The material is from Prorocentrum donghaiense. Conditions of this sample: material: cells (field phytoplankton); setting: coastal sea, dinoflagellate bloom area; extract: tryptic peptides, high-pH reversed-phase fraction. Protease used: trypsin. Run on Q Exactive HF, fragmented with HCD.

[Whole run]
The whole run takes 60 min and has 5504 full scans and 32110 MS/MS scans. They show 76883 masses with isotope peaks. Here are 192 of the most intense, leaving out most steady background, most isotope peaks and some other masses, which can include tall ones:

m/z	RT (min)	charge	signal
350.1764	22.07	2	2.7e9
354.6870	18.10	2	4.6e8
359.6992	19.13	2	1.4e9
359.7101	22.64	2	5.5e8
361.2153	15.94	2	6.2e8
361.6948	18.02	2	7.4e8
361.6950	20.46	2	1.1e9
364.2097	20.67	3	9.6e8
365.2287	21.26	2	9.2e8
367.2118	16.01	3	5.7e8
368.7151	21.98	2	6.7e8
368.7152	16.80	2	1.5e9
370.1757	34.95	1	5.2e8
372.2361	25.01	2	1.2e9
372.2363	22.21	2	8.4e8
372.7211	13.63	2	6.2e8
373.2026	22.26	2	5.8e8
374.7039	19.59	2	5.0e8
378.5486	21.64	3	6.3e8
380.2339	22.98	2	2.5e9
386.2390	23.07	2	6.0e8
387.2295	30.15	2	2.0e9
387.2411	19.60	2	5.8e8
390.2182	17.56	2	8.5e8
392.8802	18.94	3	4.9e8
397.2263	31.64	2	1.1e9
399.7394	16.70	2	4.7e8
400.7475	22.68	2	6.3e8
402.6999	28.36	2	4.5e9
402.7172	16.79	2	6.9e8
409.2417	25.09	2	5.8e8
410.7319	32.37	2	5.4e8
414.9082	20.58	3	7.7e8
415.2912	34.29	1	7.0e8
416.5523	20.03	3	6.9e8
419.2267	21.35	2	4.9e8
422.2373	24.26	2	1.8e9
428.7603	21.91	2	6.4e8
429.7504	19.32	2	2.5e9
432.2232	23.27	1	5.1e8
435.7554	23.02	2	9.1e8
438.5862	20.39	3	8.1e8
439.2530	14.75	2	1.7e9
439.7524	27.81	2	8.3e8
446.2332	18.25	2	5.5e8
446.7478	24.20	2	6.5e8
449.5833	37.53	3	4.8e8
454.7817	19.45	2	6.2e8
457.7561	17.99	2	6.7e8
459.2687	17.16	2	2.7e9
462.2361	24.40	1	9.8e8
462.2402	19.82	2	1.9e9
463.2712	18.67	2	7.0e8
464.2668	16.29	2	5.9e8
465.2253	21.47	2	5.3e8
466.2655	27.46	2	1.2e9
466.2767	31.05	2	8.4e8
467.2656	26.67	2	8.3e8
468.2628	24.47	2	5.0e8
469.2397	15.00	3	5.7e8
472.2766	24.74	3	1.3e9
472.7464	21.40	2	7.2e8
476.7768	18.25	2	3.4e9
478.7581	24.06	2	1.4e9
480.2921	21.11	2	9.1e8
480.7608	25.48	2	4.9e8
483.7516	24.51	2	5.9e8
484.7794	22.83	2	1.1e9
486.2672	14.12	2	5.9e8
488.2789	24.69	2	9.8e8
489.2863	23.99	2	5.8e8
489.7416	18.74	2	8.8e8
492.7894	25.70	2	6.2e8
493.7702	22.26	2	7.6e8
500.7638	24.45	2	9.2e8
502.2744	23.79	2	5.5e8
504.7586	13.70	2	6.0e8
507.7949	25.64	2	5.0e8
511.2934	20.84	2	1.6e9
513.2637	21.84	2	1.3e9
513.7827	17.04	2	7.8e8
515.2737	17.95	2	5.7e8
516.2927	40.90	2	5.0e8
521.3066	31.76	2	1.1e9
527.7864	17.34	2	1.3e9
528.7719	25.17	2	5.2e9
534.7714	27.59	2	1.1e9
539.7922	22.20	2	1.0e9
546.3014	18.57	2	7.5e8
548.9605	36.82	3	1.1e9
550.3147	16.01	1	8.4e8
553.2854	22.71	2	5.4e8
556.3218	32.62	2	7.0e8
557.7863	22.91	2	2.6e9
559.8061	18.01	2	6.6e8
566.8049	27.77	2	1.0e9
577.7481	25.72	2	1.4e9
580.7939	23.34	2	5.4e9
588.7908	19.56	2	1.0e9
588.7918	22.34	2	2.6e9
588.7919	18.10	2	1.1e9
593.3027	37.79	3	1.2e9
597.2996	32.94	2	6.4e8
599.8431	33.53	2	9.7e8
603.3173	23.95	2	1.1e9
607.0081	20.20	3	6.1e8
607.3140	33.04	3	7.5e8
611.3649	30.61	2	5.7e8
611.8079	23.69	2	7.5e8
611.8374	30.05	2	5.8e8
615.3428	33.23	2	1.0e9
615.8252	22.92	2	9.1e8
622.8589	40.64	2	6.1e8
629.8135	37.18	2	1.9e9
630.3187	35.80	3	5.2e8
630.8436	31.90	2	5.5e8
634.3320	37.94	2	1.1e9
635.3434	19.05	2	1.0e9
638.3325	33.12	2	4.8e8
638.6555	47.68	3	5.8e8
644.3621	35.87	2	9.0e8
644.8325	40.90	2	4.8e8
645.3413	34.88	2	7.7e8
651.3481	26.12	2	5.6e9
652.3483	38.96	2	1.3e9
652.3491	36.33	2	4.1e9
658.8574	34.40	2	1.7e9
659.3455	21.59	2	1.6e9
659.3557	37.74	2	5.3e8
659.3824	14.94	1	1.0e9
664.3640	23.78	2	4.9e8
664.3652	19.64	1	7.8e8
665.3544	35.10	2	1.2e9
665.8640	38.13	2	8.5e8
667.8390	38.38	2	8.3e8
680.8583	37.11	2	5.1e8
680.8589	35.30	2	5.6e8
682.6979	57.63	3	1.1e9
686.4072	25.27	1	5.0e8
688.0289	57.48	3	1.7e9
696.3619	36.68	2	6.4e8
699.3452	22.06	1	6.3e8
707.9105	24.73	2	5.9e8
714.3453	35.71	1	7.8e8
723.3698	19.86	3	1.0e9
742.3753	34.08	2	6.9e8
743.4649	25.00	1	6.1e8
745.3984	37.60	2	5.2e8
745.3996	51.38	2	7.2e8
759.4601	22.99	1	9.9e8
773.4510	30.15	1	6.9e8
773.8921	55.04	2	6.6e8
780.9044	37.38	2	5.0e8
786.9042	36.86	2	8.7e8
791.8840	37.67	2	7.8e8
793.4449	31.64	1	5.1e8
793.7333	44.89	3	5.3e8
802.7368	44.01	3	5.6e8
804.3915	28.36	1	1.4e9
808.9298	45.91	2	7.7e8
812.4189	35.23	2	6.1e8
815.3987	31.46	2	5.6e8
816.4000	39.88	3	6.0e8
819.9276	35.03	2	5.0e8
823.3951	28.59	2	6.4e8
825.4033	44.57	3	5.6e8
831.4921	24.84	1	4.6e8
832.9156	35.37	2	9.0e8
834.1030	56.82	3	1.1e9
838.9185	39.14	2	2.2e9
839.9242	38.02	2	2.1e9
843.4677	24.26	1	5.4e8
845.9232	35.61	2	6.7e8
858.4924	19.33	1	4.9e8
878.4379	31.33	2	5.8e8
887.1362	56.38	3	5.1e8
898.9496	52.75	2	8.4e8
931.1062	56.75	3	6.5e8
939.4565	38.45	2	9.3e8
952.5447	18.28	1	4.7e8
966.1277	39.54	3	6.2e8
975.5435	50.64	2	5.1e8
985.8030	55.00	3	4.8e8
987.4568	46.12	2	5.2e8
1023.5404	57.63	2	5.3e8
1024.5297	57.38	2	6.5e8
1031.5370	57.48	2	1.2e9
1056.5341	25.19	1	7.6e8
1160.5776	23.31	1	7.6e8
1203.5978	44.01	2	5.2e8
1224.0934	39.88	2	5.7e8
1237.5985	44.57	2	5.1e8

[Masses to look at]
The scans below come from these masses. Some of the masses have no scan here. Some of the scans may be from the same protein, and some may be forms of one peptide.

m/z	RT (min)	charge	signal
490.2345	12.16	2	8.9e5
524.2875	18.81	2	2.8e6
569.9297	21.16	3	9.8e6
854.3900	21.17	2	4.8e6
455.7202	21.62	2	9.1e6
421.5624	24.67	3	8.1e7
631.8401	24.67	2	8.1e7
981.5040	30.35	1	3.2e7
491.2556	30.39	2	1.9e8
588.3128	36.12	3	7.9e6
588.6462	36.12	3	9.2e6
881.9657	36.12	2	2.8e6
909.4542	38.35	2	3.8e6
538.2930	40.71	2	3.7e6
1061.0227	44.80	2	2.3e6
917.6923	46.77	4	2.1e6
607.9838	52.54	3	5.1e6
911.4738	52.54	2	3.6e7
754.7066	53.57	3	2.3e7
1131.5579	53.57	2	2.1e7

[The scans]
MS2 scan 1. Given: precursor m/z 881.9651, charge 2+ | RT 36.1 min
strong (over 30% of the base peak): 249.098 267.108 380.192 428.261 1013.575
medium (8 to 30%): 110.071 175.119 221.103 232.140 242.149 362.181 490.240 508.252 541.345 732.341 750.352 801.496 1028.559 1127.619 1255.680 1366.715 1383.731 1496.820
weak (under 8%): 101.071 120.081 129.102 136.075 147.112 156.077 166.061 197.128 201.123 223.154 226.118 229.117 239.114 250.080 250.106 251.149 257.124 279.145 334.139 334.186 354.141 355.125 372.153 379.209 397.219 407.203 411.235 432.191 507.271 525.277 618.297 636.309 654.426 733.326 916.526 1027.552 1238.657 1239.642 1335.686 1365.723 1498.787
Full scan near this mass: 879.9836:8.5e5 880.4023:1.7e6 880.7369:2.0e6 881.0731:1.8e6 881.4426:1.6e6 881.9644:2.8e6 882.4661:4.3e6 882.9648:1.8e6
Labelled peaks: imm. Q = 101.071; imm. H = 110.071; imm. F = 120.081; y1 = 175.119; internal PV = 197.128; internal HI-CO = 223.154; y2 = 232.140; a2 = 239.114; internal IQ = 242.149; b2-H2O = 249.098; internal HI = 251.149; internal QQ = 257.124; b2 = 267.108; b3-H2O = 362.181; internal HIQ = 379.209; b3 = 380.192; y4-NH3 = 411.235; y4 = 428.261; b4-H2O = 490.240; b4 = 508.252; y5 = 541.345; b5-H2O = 618.297; b5 = 636.309; y6 = 654.426; b6-H2O = 732.341; b6-NH3 = 733.326; b6 = 750.352; y7 = 801.496; y8 = 916.526; y9 = 1013.575; y10 = 1127.619; y11-NH3 = 1238.657; y11 = 1255.680; y12-H2O = 1365.723; y12-NH3 = 1366.715; y12 = 1383.731; y13 = 1496.820
Candidate sequences:
#1 EHIQQNPDFLLPVGR (0.99)
Source protein: methionine--tRNA ligase (PCOR1329_LOCUS74098, A0ABN9XBW4, Prorocentrum cordatum)

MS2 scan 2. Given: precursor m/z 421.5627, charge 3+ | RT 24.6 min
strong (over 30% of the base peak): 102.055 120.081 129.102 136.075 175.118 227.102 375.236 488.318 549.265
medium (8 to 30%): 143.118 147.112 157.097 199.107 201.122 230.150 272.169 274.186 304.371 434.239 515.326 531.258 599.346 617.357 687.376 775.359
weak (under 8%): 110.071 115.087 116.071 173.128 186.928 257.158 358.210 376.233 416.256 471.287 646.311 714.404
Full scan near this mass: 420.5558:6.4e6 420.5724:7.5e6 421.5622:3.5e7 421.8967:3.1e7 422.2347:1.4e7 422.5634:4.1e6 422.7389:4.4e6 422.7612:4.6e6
Labelled peaks: imm. E = 102.055; imm. F = 120.081; internal TV-CO = 173.128; y1 = 175.118; internal PE-CO = 199.107; internal TV = 201.122; internal PE = 227.102; b2 = 230.150; y2-NH3 = 257.158; y2 = 274.186; y3-NH3 = 358.210; y3 = 375.236; b4 = 434.239; y4-NH3 = 471.287; y4 = 488.318; b5-H2O = 531.258; b5 = 549.265; y5-H2O = 599.346; y5 = 617.357; b6 = 646.311; y6 = 714.404; b7 = 775.359
Candidate sequences:
#1 KTGFDPEITVR (0.99)
Source protein: Tryptophan synthase beta chain-like PALP domain-containing protein (PCOR1329_LOCUS29382, A0ABN9SG27, Prorocentrum cordatum)

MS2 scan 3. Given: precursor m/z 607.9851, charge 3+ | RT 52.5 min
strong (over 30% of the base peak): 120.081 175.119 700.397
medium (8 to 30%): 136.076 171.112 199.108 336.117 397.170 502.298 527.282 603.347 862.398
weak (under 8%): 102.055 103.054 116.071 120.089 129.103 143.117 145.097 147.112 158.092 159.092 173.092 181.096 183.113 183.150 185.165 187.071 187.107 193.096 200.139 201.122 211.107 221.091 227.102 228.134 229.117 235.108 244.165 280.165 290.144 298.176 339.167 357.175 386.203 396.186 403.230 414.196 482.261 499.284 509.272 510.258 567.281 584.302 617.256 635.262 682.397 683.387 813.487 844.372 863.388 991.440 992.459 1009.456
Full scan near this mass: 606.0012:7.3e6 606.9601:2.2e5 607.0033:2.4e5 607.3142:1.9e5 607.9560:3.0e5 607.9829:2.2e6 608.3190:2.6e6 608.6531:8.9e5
Labelled peaks: imm. E = 102.055; imm. F = 120.081; imm. Y = 136.076; internal GI-CO = 143.117; y1-NH3 = 158.092; internal GI = 171.112; y1 = 175.119; internal PT-H2O = 181.096; internal TV-H2O = 183.113; internal EG = 187.071; internal GY-CO = 193.096; internal PT = 199.108; a2 = 200.139; internal TV = 201.122; b2-NH3 = 211.107; internal GY = 221.091; b2 = 228.134; internal VE = 229.117; internal PTV-H2O = 280.165; y2 = 290.144; internal PTV = 298.176; internal GYD = 336.117; b3-H2O = 339.167; b3 = 357.175; y3-NH3 = 386.203; b4-H2O = 396.186; b4-NH3 = 397.170; y3 = 403.230; b4 = 414.196; a5 = 499.284; y4 = 502.298; b5-H2O = 509.272; b5-NH3 = 510.258; b5 = 527.282; b6-NH3 = 567.281; b6 = 584.302; y5 = 603.347; y6 = 700.397; y7 = 813.487; b8-H2O = 844.372; b8 = 862.398; b9-H2O = 991.440; b9 = 1009.456
Candidate sequences:
#1 QVEGIGYDFIPTVLDR (0.99)
Source protein: Tryptophan synthase beta chain-like PALP domain-containing protein (PCOR1329_LOCUS29382, A0ABN9SG27, Prorocentrum cordatum)

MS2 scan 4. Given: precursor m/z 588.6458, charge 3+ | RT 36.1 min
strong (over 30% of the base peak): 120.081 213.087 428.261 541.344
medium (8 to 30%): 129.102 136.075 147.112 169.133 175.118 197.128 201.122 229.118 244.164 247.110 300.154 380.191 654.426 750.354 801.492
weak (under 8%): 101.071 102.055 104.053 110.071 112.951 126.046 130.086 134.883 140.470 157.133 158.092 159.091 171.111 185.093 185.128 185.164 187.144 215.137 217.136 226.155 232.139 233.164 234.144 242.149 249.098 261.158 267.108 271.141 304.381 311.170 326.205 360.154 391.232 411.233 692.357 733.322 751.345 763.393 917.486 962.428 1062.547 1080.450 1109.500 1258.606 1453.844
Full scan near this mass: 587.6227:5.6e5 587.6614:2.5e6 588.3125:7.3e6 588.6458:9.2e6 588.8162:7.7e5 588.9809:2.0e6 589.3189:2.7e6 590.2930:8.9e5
Labelled peaks: imm. Q = 101.071; a1 = 102.055; imm. H = 110.071; imm. F = 120.081; y1-NH3 = 158.092; internal PV-CO = 169.133; y1 = 175.118; internal PD-CO = 185.093; internal PV = 197.128; internal PD = 213.087; y2 = 232.139; internal FL-CO = 233.164; internal IQ = 242.149; b2-H2O = 249.098; internal FL = 261.158; b2 = 267.108; internal PDF = 360.154; b3 = 380.191; y4-NH3 = 411.233; y4 = 428.261; y5 = 541.344; y6 = 654.426; b6-NH3 = 733.322; b6 = 750.354; y7 = 801.492; b8 = 962.428; b9 = 1109.500
Candidate sequences:
#1 EHIQQNPDFLLPVGR at M+1 (0.99)
Source protein: methionine--tRNA ligase (PCOR1329_LOCUS74098, A0ABN9XBW4, Prorocentrum cordatum)

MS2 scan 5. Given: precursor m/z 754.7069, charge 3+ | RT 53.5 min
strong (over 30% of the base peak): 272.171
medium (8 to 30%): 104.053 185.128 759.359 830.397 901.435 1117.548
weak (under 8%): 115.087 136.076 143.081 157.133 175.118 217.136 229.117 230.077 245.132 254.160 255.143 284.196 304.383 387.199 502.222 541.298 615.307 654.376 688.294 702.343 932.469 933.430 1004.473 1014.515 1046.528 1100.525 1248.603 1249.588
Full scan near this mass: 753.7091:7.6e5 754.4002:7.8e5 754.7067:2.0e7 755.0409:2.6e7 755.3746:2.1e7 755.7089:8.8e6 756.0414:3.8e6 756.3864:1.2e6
Labelled peaks: imm. M = 104.053; internal AA-CO = 115.087; imm. Y = 136.076; internal AA = 143.081; a2 = 157.133; y1 = 175.118; b2 = 185.128; internal MI-CO = 217.136; internal VE = 229.117; internal DN = 230.077; internal MI = 245.132; y2-H2O = 254.160; y2-NH3 = 255.143; y2 = 272.171; b3 = 284.196; y3 = 387.199; y4 = 502.222; b5 = 541.298; y5 = 615.307; b6 = 654.376; y6 = 702.343; y7 = 759.359; y8 = 830.397; y9 = 901.435; b8 = 932.469; y10 = 1014.515; b10-NH3 = 1100.525; b10 = 1117.548; b11 = 1248.603
Candidate sequences:
#1 IAVEQLYDNAMIAAGSLDDPR (0.99)
Source protein: Molecular chaperone HtpG (PCOR1329_LOCUS49356, A0ABN9UKI9, Prorocentrum cordatum)

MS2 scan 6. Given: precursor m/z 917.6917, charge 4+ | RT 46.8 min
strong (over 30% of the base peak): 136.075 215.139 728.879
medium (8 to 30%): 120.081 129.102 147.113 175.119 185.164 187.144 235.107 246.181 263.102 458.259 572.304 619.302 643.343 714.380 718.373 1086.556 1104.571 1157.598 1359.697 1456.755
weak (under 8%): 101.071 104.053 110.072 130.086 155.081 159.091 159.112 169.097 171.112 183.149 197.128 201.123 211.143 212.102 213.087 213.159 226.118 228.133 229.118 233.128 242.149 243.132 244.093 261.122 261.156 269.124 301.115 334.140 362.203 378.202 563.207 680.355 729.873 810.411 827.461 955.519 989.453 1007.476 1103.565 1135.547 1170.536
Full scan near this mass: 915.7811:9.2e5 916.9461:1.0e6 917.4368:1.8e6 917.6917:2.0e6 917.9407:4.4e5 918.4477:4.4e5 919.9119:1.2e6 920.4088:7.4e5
Labelled peaks: imm. Q = 101.071; imm. H = 110.072; y1-H2O = 129.102; y1-NH3 = 130.086; imm. Y = 136.075; y1 = 147.113; a2 = 215.139; b2 = 243.132; y3 = 261.156; internal NPG = 269.124; y4 = 362.203; y6 = 619.302; y7 = 718.373; b9-H2O = 989.453; b9 = 1007.476; b10 = 1170.536
Candidate sequences:
#1 ELN(+0.98)GHVLDQYLNPGNPLAHYDGTGEEIVEQTGGK at M+2 (0.55)
Source protein: Tryptophan synthase beta chain-like PALP domain-containing protein (PCOR1329_LOCUS29382, A0ABN9SG27, Prorocentrum cordatum), if the peptide is right

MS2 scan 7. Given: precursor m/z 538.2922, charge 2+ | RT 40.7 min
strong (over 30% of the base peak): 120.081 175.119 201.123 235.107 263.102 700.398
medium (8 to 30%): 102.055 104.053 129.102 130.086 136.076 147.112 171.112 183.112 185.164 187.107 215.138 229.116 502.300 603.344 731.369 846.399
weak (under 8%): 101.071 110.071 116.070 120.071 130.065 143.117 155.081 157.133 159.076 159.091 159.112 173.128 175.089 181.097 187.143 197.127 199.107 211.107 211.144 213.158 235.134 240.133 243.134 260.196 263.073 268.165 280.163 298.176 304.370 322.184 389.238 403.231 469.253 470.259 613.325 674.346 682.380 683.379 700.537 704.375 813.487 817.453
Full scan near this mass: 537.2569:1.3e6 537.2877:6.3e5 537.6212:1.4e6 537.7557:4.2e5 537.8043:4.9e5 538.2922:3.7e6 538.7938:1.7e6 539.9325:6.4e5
Against scan 3, this peptide measures about 746.36 Da lighter. Recurring here: that scan's y1, y3, y4, y5, y6 and y7.
Labelled peaks: imm. F = 120.081; internal PT-CO = 171.112; internal TV-CO = 173.128; y1 = 175.119; internal PT-H2O = 181.097; internal TV-H2O = 183.112; internal VL-CO = 185.164; internal PT = 199.107; internal TV = 201.123; internal IP = 211.144; internal VL = 213.158; internal LD = 229.116; a2 = 235.107; b2 = 263.102; internal PTV-H2O = 280.163; internal PTV = 298.176; y3 = 403.231; y4 = 502.300; y5 = 603.344; y6-H2O = 682.380; y6-NH3 = 683.379; y6 = 700.398; y7 = 813.487
Candidate sequences:
#1 DFIPTVLDR (0.99)
Source protein: Tryptophan synthase beta chain-like PALP domain-containing protein (PCOR1329_LOCUS29382, A0ABN9SG27, Prorocentrum cordatum)

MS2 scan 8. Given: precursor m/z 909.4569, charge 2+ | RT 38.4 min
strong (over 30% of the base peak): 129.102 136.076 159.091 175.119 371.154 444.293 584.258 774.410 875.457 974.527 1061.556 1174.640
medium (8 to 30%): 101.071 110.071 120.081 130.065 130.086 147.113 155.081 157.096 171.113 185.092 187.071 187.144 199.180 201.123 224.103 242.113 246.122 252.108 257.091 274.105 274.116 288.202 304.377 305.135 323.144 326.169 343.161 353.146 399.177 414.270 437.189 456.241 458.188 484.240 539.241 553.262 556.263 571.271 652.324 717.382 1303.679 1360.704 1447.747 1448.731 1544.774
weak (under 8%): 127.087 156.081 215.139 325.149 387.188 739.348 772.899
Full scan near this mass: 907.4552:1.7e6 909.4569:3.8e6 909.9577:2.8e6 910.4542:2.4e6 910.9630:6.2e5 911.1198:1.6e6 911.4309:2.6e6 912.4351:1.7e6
Labelled peaks: internal GV-CO = 129.102; internal GV = 157.096; imm. W = 159.091; y1 = 175.119; internal SP = 185.092; internal GE = 187.071; internal LS = 201.123; internal PSG-H2O = 224.103; internal PSG = 242.113; a2 = 246.122; internal SGE = 274.105; b2 = 274.116; y2 = 288.202; internal PSGE = 371.154; internal SGEL = 387.188; y4 = 444.293; internal PSGEL = 484.240; internal PSGELS = 571.271; y7 = 717.382; y16^2+ = 772.899; y8 = 774.410; y9 = 875.457; y10 = 974.527; y11 = 1061.556; y12 = 1174.640; y13 = 1303.679; y14 = 1360.704; y15 = 1447.747
Candidate sequences:
#1 WSPSGELSVTGGTDGVLR (0.99)
Source protein: Uncharacterized protein (PCOR1329_LOCUS41158, A0ABN9TPU9, Prorocentrum cordatum)

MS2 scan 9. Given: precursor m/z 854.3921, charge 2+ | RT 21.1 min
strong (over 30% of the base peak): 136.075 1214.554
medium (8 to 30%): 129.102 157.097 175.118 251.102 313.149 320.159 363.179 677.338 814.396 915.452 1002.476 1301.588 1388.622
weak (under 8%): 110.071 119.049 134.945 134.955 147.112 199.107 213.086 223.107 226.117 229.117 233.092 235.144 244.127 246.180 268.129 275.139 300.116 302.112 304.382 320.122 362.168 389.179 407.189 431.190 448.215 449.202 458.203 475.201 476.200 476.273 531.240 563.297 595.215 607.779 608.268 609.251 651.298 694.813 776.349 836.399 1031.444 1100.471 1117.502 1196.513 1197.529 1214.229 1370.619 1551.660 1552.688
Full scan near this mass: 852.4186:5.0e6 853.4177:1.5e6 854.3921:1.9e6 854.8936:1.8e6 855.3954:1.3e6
Labelled peaks: imm. H = 110.071; a2 = 129.102; imm. Y = 136.075; b2 = 157.097; y1 = 175.118; internal PD = 213.086; internal YS-CO = 223.107; internal YS-H2O = 233.092; internal YS = 251.102; internal SPD = 300.116; b3 = 320.159; y3 = 363.179; b4-H2O = 389.179; b4 = 407.189; y5 = 563.297; y11^2+ = 607.779; y12^2+ = 651.298; y6 = 677.338; y13^2+ = 694.813; y14^2+ = 776.349; y7 = 814.396; y8 = 915.452; y9 = 1002.476; b10 = 1031.444; y10-NH3 = 1100.471; y10 = 1117.502; y11-NH3 = 1197.529; y11 = 1214.554; y12 = 1301.588; y13-H2O = 1370.619; y13 = 1388.622
Candidate sequences:
#1 GVYSSPDSTHNSLGMR (0.99)
Source protein: Peptidase M16C associated domain-containing protein (PCOR1329_LOCUS52407, A0ABN9UWP6, Prorocentrum cordatum)

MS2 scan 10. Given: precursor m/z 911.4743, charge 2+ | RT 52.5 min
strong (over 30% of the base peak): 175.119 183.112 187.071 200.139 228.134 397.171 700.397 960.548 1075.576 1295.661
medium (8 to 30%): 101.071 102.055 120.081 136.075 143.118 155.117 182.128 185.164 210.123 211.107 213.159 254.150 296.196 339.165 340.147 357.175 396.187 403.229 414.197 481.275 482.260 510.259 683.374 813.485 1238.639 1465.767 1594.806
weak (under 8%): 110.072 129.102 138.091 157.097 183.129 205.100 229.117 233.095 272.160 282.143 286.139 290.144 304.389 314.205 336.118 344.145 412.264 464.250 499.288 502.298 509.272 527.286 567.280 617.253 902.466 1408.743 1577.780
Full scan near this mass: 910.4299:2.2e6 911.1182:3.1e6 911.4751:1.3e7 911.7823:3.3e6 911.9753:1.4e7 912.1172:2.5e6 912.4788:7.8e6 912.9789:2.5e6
The same neutral mass as scan 3, at another charge and at about the same time. The peaks in common include that scan's b4, b5, y1, y2, y3, y4, y6 and y7.
Labelled peaks: a1 = 101.071; imm. E = 102.055; imm. F = 120.081; imm. Y = 136.075; y1 = 175.119; internal VL-CO = 185.164; internal EG = 187.071; a2 = 200.139; b2-H2O = 210.123; b2-NH3 = 211.107; internal VL = 213.159; b2 = 228.134; internal VE = 229.117; internal VEG = 286.139; y2 = 290.144; internal TVL-H2O = 296.196; internal TVL = 314.205; internal GYD = 336.118; b3-H2O = 339.165; b3-NH3 = 340.147; b3 = 357.175; b4-H2O = 396.187; b4-NH3 = 397.171; y3 = 403.229; b4 = 414.197; a5 = 499.288; y4 = 502.298; b5-H2O = 509.272; b5-NH3 = 510.259; b5 = 527.286; b6-NH3 = 567.280; y6-NH3 = 683.374; y6 = 700.397; y7 = 813.485; parent-H2O^2+ = 902.466; y8 = 960.548; y9 = 1075.576; y10 = 1238.639; y11 = 1295.661; y12 = 1408.743; y13 = 1465.767; y14-NH3 = 1577.780; y14 = 1594.806
Candidate sequences:
#1 QVEGIGYDFIPTVLDR (0.99)
Source protein: Tryptophan synthase beta chain-like PALP domain-containing protein (PCOR1329_LOCUS29382, A0ABN9SG27, Prorocentrum cordatum)

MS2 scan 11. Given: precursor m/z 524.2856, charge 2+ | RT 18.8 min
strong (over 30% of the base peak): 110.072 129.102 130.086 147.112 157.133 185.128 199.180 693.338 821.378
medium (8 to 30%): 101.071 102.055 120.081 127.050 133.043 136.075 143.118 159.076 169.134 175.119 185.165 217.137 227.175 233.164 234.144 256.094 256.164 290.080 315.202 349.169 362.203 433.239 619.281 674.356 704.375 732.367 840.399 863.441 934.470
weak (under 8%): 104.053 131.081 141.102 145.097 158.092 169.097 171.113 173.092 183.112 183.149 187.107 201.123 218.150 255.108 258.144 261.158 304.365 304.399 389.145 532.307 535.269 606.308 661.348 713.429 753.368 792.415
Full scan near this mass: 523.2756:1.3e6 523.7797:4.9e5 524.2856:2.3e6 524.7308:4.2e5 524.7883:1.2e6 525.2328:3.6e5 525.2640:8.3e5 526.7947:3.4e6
Labelled peaks: y1-H2O = 129.102; y1-NH3 = 130.086; y1 = 147.112; a2 = 157.133; b2 = 185.128; y2 = 234.144; b3 = 256.164; internal AVS = 258.144; y3 = 349.169; y5 = 535.269; y6 = 606.308; y7 = 693.338; y8 = 792.415; y9 = 863.441; y10 = 934.470
Candidate sequences:
#1 LAAVSASVDSK (0.99)
Source protein: Rubredoxin-like domain-containing protein (PCOR1329_LOCUS43986, A0ABN9U039, Prorocentrum cordatum)

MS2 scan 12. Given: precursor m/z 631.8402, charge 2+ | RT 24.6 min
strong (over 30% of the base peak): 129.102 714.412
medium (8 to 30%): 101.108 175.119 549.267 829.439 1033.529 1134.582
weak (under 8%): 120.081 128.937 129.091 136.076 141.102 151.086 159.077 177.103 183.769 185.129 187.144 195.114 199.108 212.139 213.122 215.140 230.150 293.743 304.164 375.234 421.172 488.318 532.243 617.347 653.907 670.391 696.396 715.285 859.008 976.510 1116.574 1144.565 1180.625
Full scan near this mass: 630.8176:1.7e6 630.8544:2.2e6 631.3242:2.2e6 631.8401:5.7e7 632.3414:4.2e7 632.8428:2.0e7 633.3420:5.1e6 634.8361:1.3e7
The same neutral mass as scan 2, in a different charge state and at about the same time. Shared peaks include that scan's b2, b5, y1, y3, y4 and y6.
Labelled peaks: a1 = 101.108; imm. F = 120.081; internal TG = 159.077; y1 = 175.119; internal IT-CO = 187.144; b2-H2O = 212.139; b2-NH3 = 213.122; internal IT = 215.140; b2 = 230.150; y3 = 375.234; internal TGFD = 421.172; y4 = 488.318; b5-NH3 = 532.243; b5 = 549.267; y6-H2O = 696.396; y6 = 714.412; y7 = 829.439; y8 = 976.510; y9 = 1033.529; y10-H2O = 1116.574; y10 = 1134.582
Candidate sequences:
#1 KTGFDPEITVR (0.99)
Source protein: Tryptophan synthase beta chain-like PALP domain-containing protein (PCOR1329_LOCUS29382, A0ABN9SG27, Prorocentrum cordatum)

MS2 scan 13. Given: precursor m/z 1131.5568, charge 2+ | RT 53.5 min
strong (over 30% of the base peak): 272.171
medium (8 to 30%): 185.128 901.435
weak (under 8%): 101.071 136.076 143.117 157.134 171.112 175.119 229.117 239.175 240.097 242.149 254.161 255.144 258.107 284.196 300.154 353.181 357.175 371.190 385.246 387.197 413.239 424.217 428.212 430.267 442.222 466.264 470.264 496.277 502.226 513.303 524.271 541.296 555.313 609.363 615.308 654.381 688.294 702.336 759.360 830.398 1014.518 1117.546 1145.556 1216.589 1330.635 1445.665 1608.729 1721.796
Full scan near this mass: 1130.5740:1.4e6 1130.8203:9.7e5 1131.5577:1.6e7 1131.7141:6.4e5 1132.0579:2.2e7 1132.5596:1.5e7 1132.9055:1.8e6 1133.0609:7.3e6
The same neutral mass as scan 5, in a different charge state and at about the same time. Shared peaks include that scan's y3, y4, y5, y6, y7, y8, y9 and y10.
Labelled peaks: imm. Q = 101.071; imm. Y = 136.076; internal AV-CO = 143.117; a2 = 157.134; internal AV = 171.112; y1 = 175.119; b2 = 185.128; internal VE = 229.117; internal EQ-H2O = 240.097; internal QL = 242.149; y2-H2O = 254.161; y2-NH3 = 255.144; internal EQ = 258.107; y2 = 272.171; b3 = 284.196; internal AVE = 300.154; internal EQL-H2O = 353.181; internal VEQ = 357.175; internal EQL = 371.190; a4 = 385.246; y3 = 387.197; b4 = 413.239; internal AVEQ = 428.212; y4 = 502.226; a5 = 513.303; b5-NH3 = 524.271; b5 = 541.296; y5 = 615.308; b6 = 654.381; y6 = 702.336; y7 = 759.360; y8 = 830.398; y9 = 901.435; y10 = 1014.518; b10 = 1117.546; y11 = 1145.556; y12 = 1216.589; y13 = 1330.635; y14 = 1445.665; y15 = 1608.729; y16 = 1721.796
Candidate sequences:
#1 IAVEQLYDNAMIAAGSLDDPR (0.99)
Source protein: Molecular chaperone HtpG (PCOR1329_LOCUS49356, A0ABN9UKI9, Prorocentrum cordatum)

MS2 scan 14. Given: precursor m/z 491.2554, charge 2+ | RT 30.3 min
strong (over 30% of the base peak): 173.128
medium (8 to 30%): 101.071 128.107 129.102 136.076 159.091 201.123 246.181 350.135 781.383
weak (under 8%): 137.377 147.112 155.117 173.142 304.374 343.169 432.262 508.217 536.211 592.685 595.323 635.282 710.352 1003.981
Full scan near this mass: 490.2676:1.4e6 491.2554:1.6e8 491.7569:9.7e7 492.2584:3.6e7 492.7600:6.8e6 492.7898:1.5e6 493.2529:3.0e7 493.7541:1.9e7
Labelled peaks: y1-H2O = 129.102; imm. Y = 136.076; y1 = 147.112; imm. W = 159.091; a2 = 173.128; b2 = 201.123; y2 = 246.181; internal ADY = 350.135; y3 = 432.262; internal ADYW = 536.211; y4 = 595.323; y5 = 710.352; y6 = 781.383
Candidate sequences:
#1 TVADYWVK (0.98)
Source protein: Tryptophan synthase beta chain-like PALP domain-containing protein (PCOR1329_LOCUS29382, A0ABN9SG27, Prorocentrum cordatum)

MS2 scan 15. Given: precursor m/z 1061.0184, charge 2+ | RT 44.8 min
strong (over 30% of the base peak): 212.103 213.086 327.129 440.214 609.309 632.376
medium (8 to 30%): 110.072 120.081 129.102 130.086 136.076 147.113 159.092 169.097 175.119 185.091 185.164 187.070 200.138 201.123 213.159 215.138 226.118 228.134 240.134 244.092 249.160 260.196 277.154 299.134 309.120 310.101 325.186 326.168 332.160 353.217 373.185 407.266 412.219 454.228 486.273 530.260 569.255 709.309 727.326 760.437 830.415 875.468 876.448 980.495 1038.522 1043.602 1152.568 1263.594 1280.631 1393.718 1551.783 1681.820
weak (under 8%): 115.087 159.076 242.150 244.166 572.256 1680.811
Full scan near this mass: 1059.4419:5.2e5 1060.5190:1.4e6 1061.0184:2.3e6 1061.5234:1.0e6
Labelled peaks: imm. F = 120.081; y1-H2O = 129.102; y1-NH3 = 130.086; imm. Y = 136.076; y1 = 147.113; internal GT = 159.076; internal AP = 169.097; a2 = 185.091; internal EG = 187.070; internal NL-CO = 200.138; internal PN = 212.103; b2 = 213.086; internal TL = 215.138; internal PQ = 226.118; internal NL = 228.134; internal LQ = 242.150; internal DGA = 244.092; y2 = 260.196; a3 = 299.134; b3-H2O = 309.120; b3-NH3 = 310.101; internal PNL = 325.186; b3 = 327.129; internal PQF = 373.185; y3 = 407.266; a4 = 412.219; b4 = 440.214; internal PNLE = 454.228; internal PQFL = 486.273; b5 = 569.255; y5 = 632.376; b7-H2O = 709.309; b7 = 727.326; y7 = 760.437; y8 = 875.468; y9 = 1038.522; y10 = 1152.568; y11-NH3 = 1263.594; y11 = 1280.631; y12 = 1393.718; y14 = 1551.783; y15 = 1680.811; y15 13C = 1681.820
Candidate sequences:
#1 DPNLEGTLQNYDGAPQFLK at M+1 (0.99)
Source protein: Peptidase M16C associated domain-containing protein (PCOR1329_LOCUS52407, A0ABN9UWP6, Prorocentrum cordatum)

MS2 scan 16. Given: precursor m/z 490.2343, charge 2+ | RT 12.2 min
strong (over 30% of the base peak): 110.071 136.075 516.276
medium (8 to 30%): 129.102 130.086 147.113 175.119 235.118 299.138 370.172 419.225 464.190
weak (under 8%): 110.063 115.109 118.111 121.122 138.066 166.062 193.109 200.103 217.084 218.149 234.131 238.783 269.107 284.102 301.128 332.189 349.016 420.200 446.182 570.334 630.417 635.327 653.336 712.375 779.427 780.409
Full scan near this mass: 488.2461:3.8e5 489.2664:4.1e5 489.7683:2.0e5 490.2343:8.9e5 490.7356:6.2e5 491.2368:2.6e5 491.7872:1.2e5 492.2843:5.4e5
Labelled peaks: imm. H = 110.071; y1-H2O = 129.102; y1-NH3 = 130.086; imm. Y = 136.075; y1 = 147.113; y2 = 218.149; internal HP = 235.118; a2 = 299.138; internal YH = 301.128; y3 = 332.189; internal PSNA = 370.172; y4 = 419.225; b3-H2O = 446.182; b3 = 464.190; y5 = 516.276; y6-H2O = 635.327; y6 = 653.336
Candidate sequences:
#1 YYHPSNAK (0.99)
Source protein: Peptidase M16C associated domain-containing protein (PCOR1329_LOCUS52407, A0ABN9UWP6, Prorocentrum cordatum)

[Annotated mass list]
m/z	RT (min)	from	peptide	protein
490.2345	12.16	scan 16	YYHPSNAK	Peptidase M16C associated domain-containing protein (A0ABN9UWP6)
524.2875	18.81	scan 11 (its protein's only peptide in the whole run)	LAAVSASVDSK	Rubredoxin-like domain-containing protein (A0ABN9U039) (rests on one peptide)
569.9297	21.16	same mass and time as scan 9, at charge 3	GVYSSPDSTHNSLGMR	Peptidase M16C associated domain-containing protein (A0ABN9UWP6)
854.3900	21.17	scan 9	GVYSSPDSTHNSLGMR	Peptidase M16C associated domain-containing protein (A0ABN9UWP6)
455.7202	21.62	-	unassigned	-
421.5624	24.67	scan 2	KTGFDPEITVR	Tryptophan synthase beta chain-like PALP domain-containing protein (A0ABN9SG27)
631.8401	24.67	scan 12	KTGFDPEITVR	Tryptophan synthase beta chain-like PALP domain-containing protein (A0ABN9SG27)
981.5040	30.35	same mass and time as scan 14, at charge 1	TVADYWVK	Tryptophan synthase beta chain-like PALP domain-containing protein (A0ABN9SG27)
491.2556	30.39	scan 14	TVADYWVK	Tryptophan synthase beta chain-like PALP domain-containing protein (A0ABN9SG27)
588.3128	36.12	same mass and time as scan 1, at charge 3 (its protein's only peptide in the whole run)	EHIQQNPDFLLPVGR	methionine--tRNA ligase (A0ABN9XBW4) (rests on one peptide)
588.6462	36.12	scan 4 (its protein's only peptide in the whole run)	EHIQQNPDFLLPVGR at M+1	methionine--tRNA ligase (A0ABN9XBW4) (rests on one peptide)
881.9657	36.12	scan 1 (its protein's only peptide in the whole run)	EHIQQNPDFLLPVGR	methionine--tRNA ligase (A0ABN9XBW4) (rests on one peptide)
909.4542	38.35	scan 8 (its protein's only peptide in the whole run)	WSPSGELSVTGGTDGVLR	Uncharacterized protein (A0ABN9TPU9) (rests on one peptide)
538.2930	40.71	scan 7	DFIPTVLDR	Tryptophan synthase beta chain-like PALP domain-containing protein (A0ABN9SG27)
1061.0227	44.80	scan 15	DPNLEGTLQNYDGAPQFLK at M+1	Peptidase M16C associated domain-containing protein (A0ABN9UWP6)
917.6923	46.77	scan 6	ELN(+0.98)GHVLDQYLNPGNPLAHYDGTGEEIVEQTGGK at M+2 (uncertain)	Tryptophan synthase beta chain-like PALP domain-containing protein (A0ABN9SG27), if the peptide is right
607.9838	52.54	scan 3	QVEGIGYDFIPTVLDR	Tryptophan synthase beta chain-like PALP domain-containing protein (A0ABN9SG27)
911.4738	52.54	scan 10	QVEGIGYDFIPTVLDR	Tryptophan synthase beta chain-like PALP domain-containing protein (A0ABN9SG27)
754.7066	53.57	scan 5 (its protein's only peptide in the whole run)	IAVEQLYDNAMIAAGSLDDPR	Molecular chaperone HtpG (A0ABN9UKI9) (rests on one peptide)
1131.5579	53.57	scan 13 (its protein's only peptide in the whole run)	IAVEQLYDNAMIAAGSLDDPR	Molecular chaperone HtpG (A0ABN9UKI9) (rests on one peptide)

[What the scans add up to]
- Scans 2, 3, 7, 10, 12 and 14: 4 peptides of Tryptophan synthase beta chain-like PALP domain-containing protein (PCOR1329_LOCUS29382, A0ABN9SG27, Prorocentrum cordatum). These scans cover residues 314-337 and 407-417 of its 433 residues. Scan 6 may belong here too.
- Scans 9, 15 and 16: 3 peptides of Peptidase M16C associated domain-containing protein (PCOR1329_LOCUS52407, A0ABN9UWP6, Prorocentrum cordatum). These scans cover residues 132-147, 181-188 and 823-841 of its 945 residues.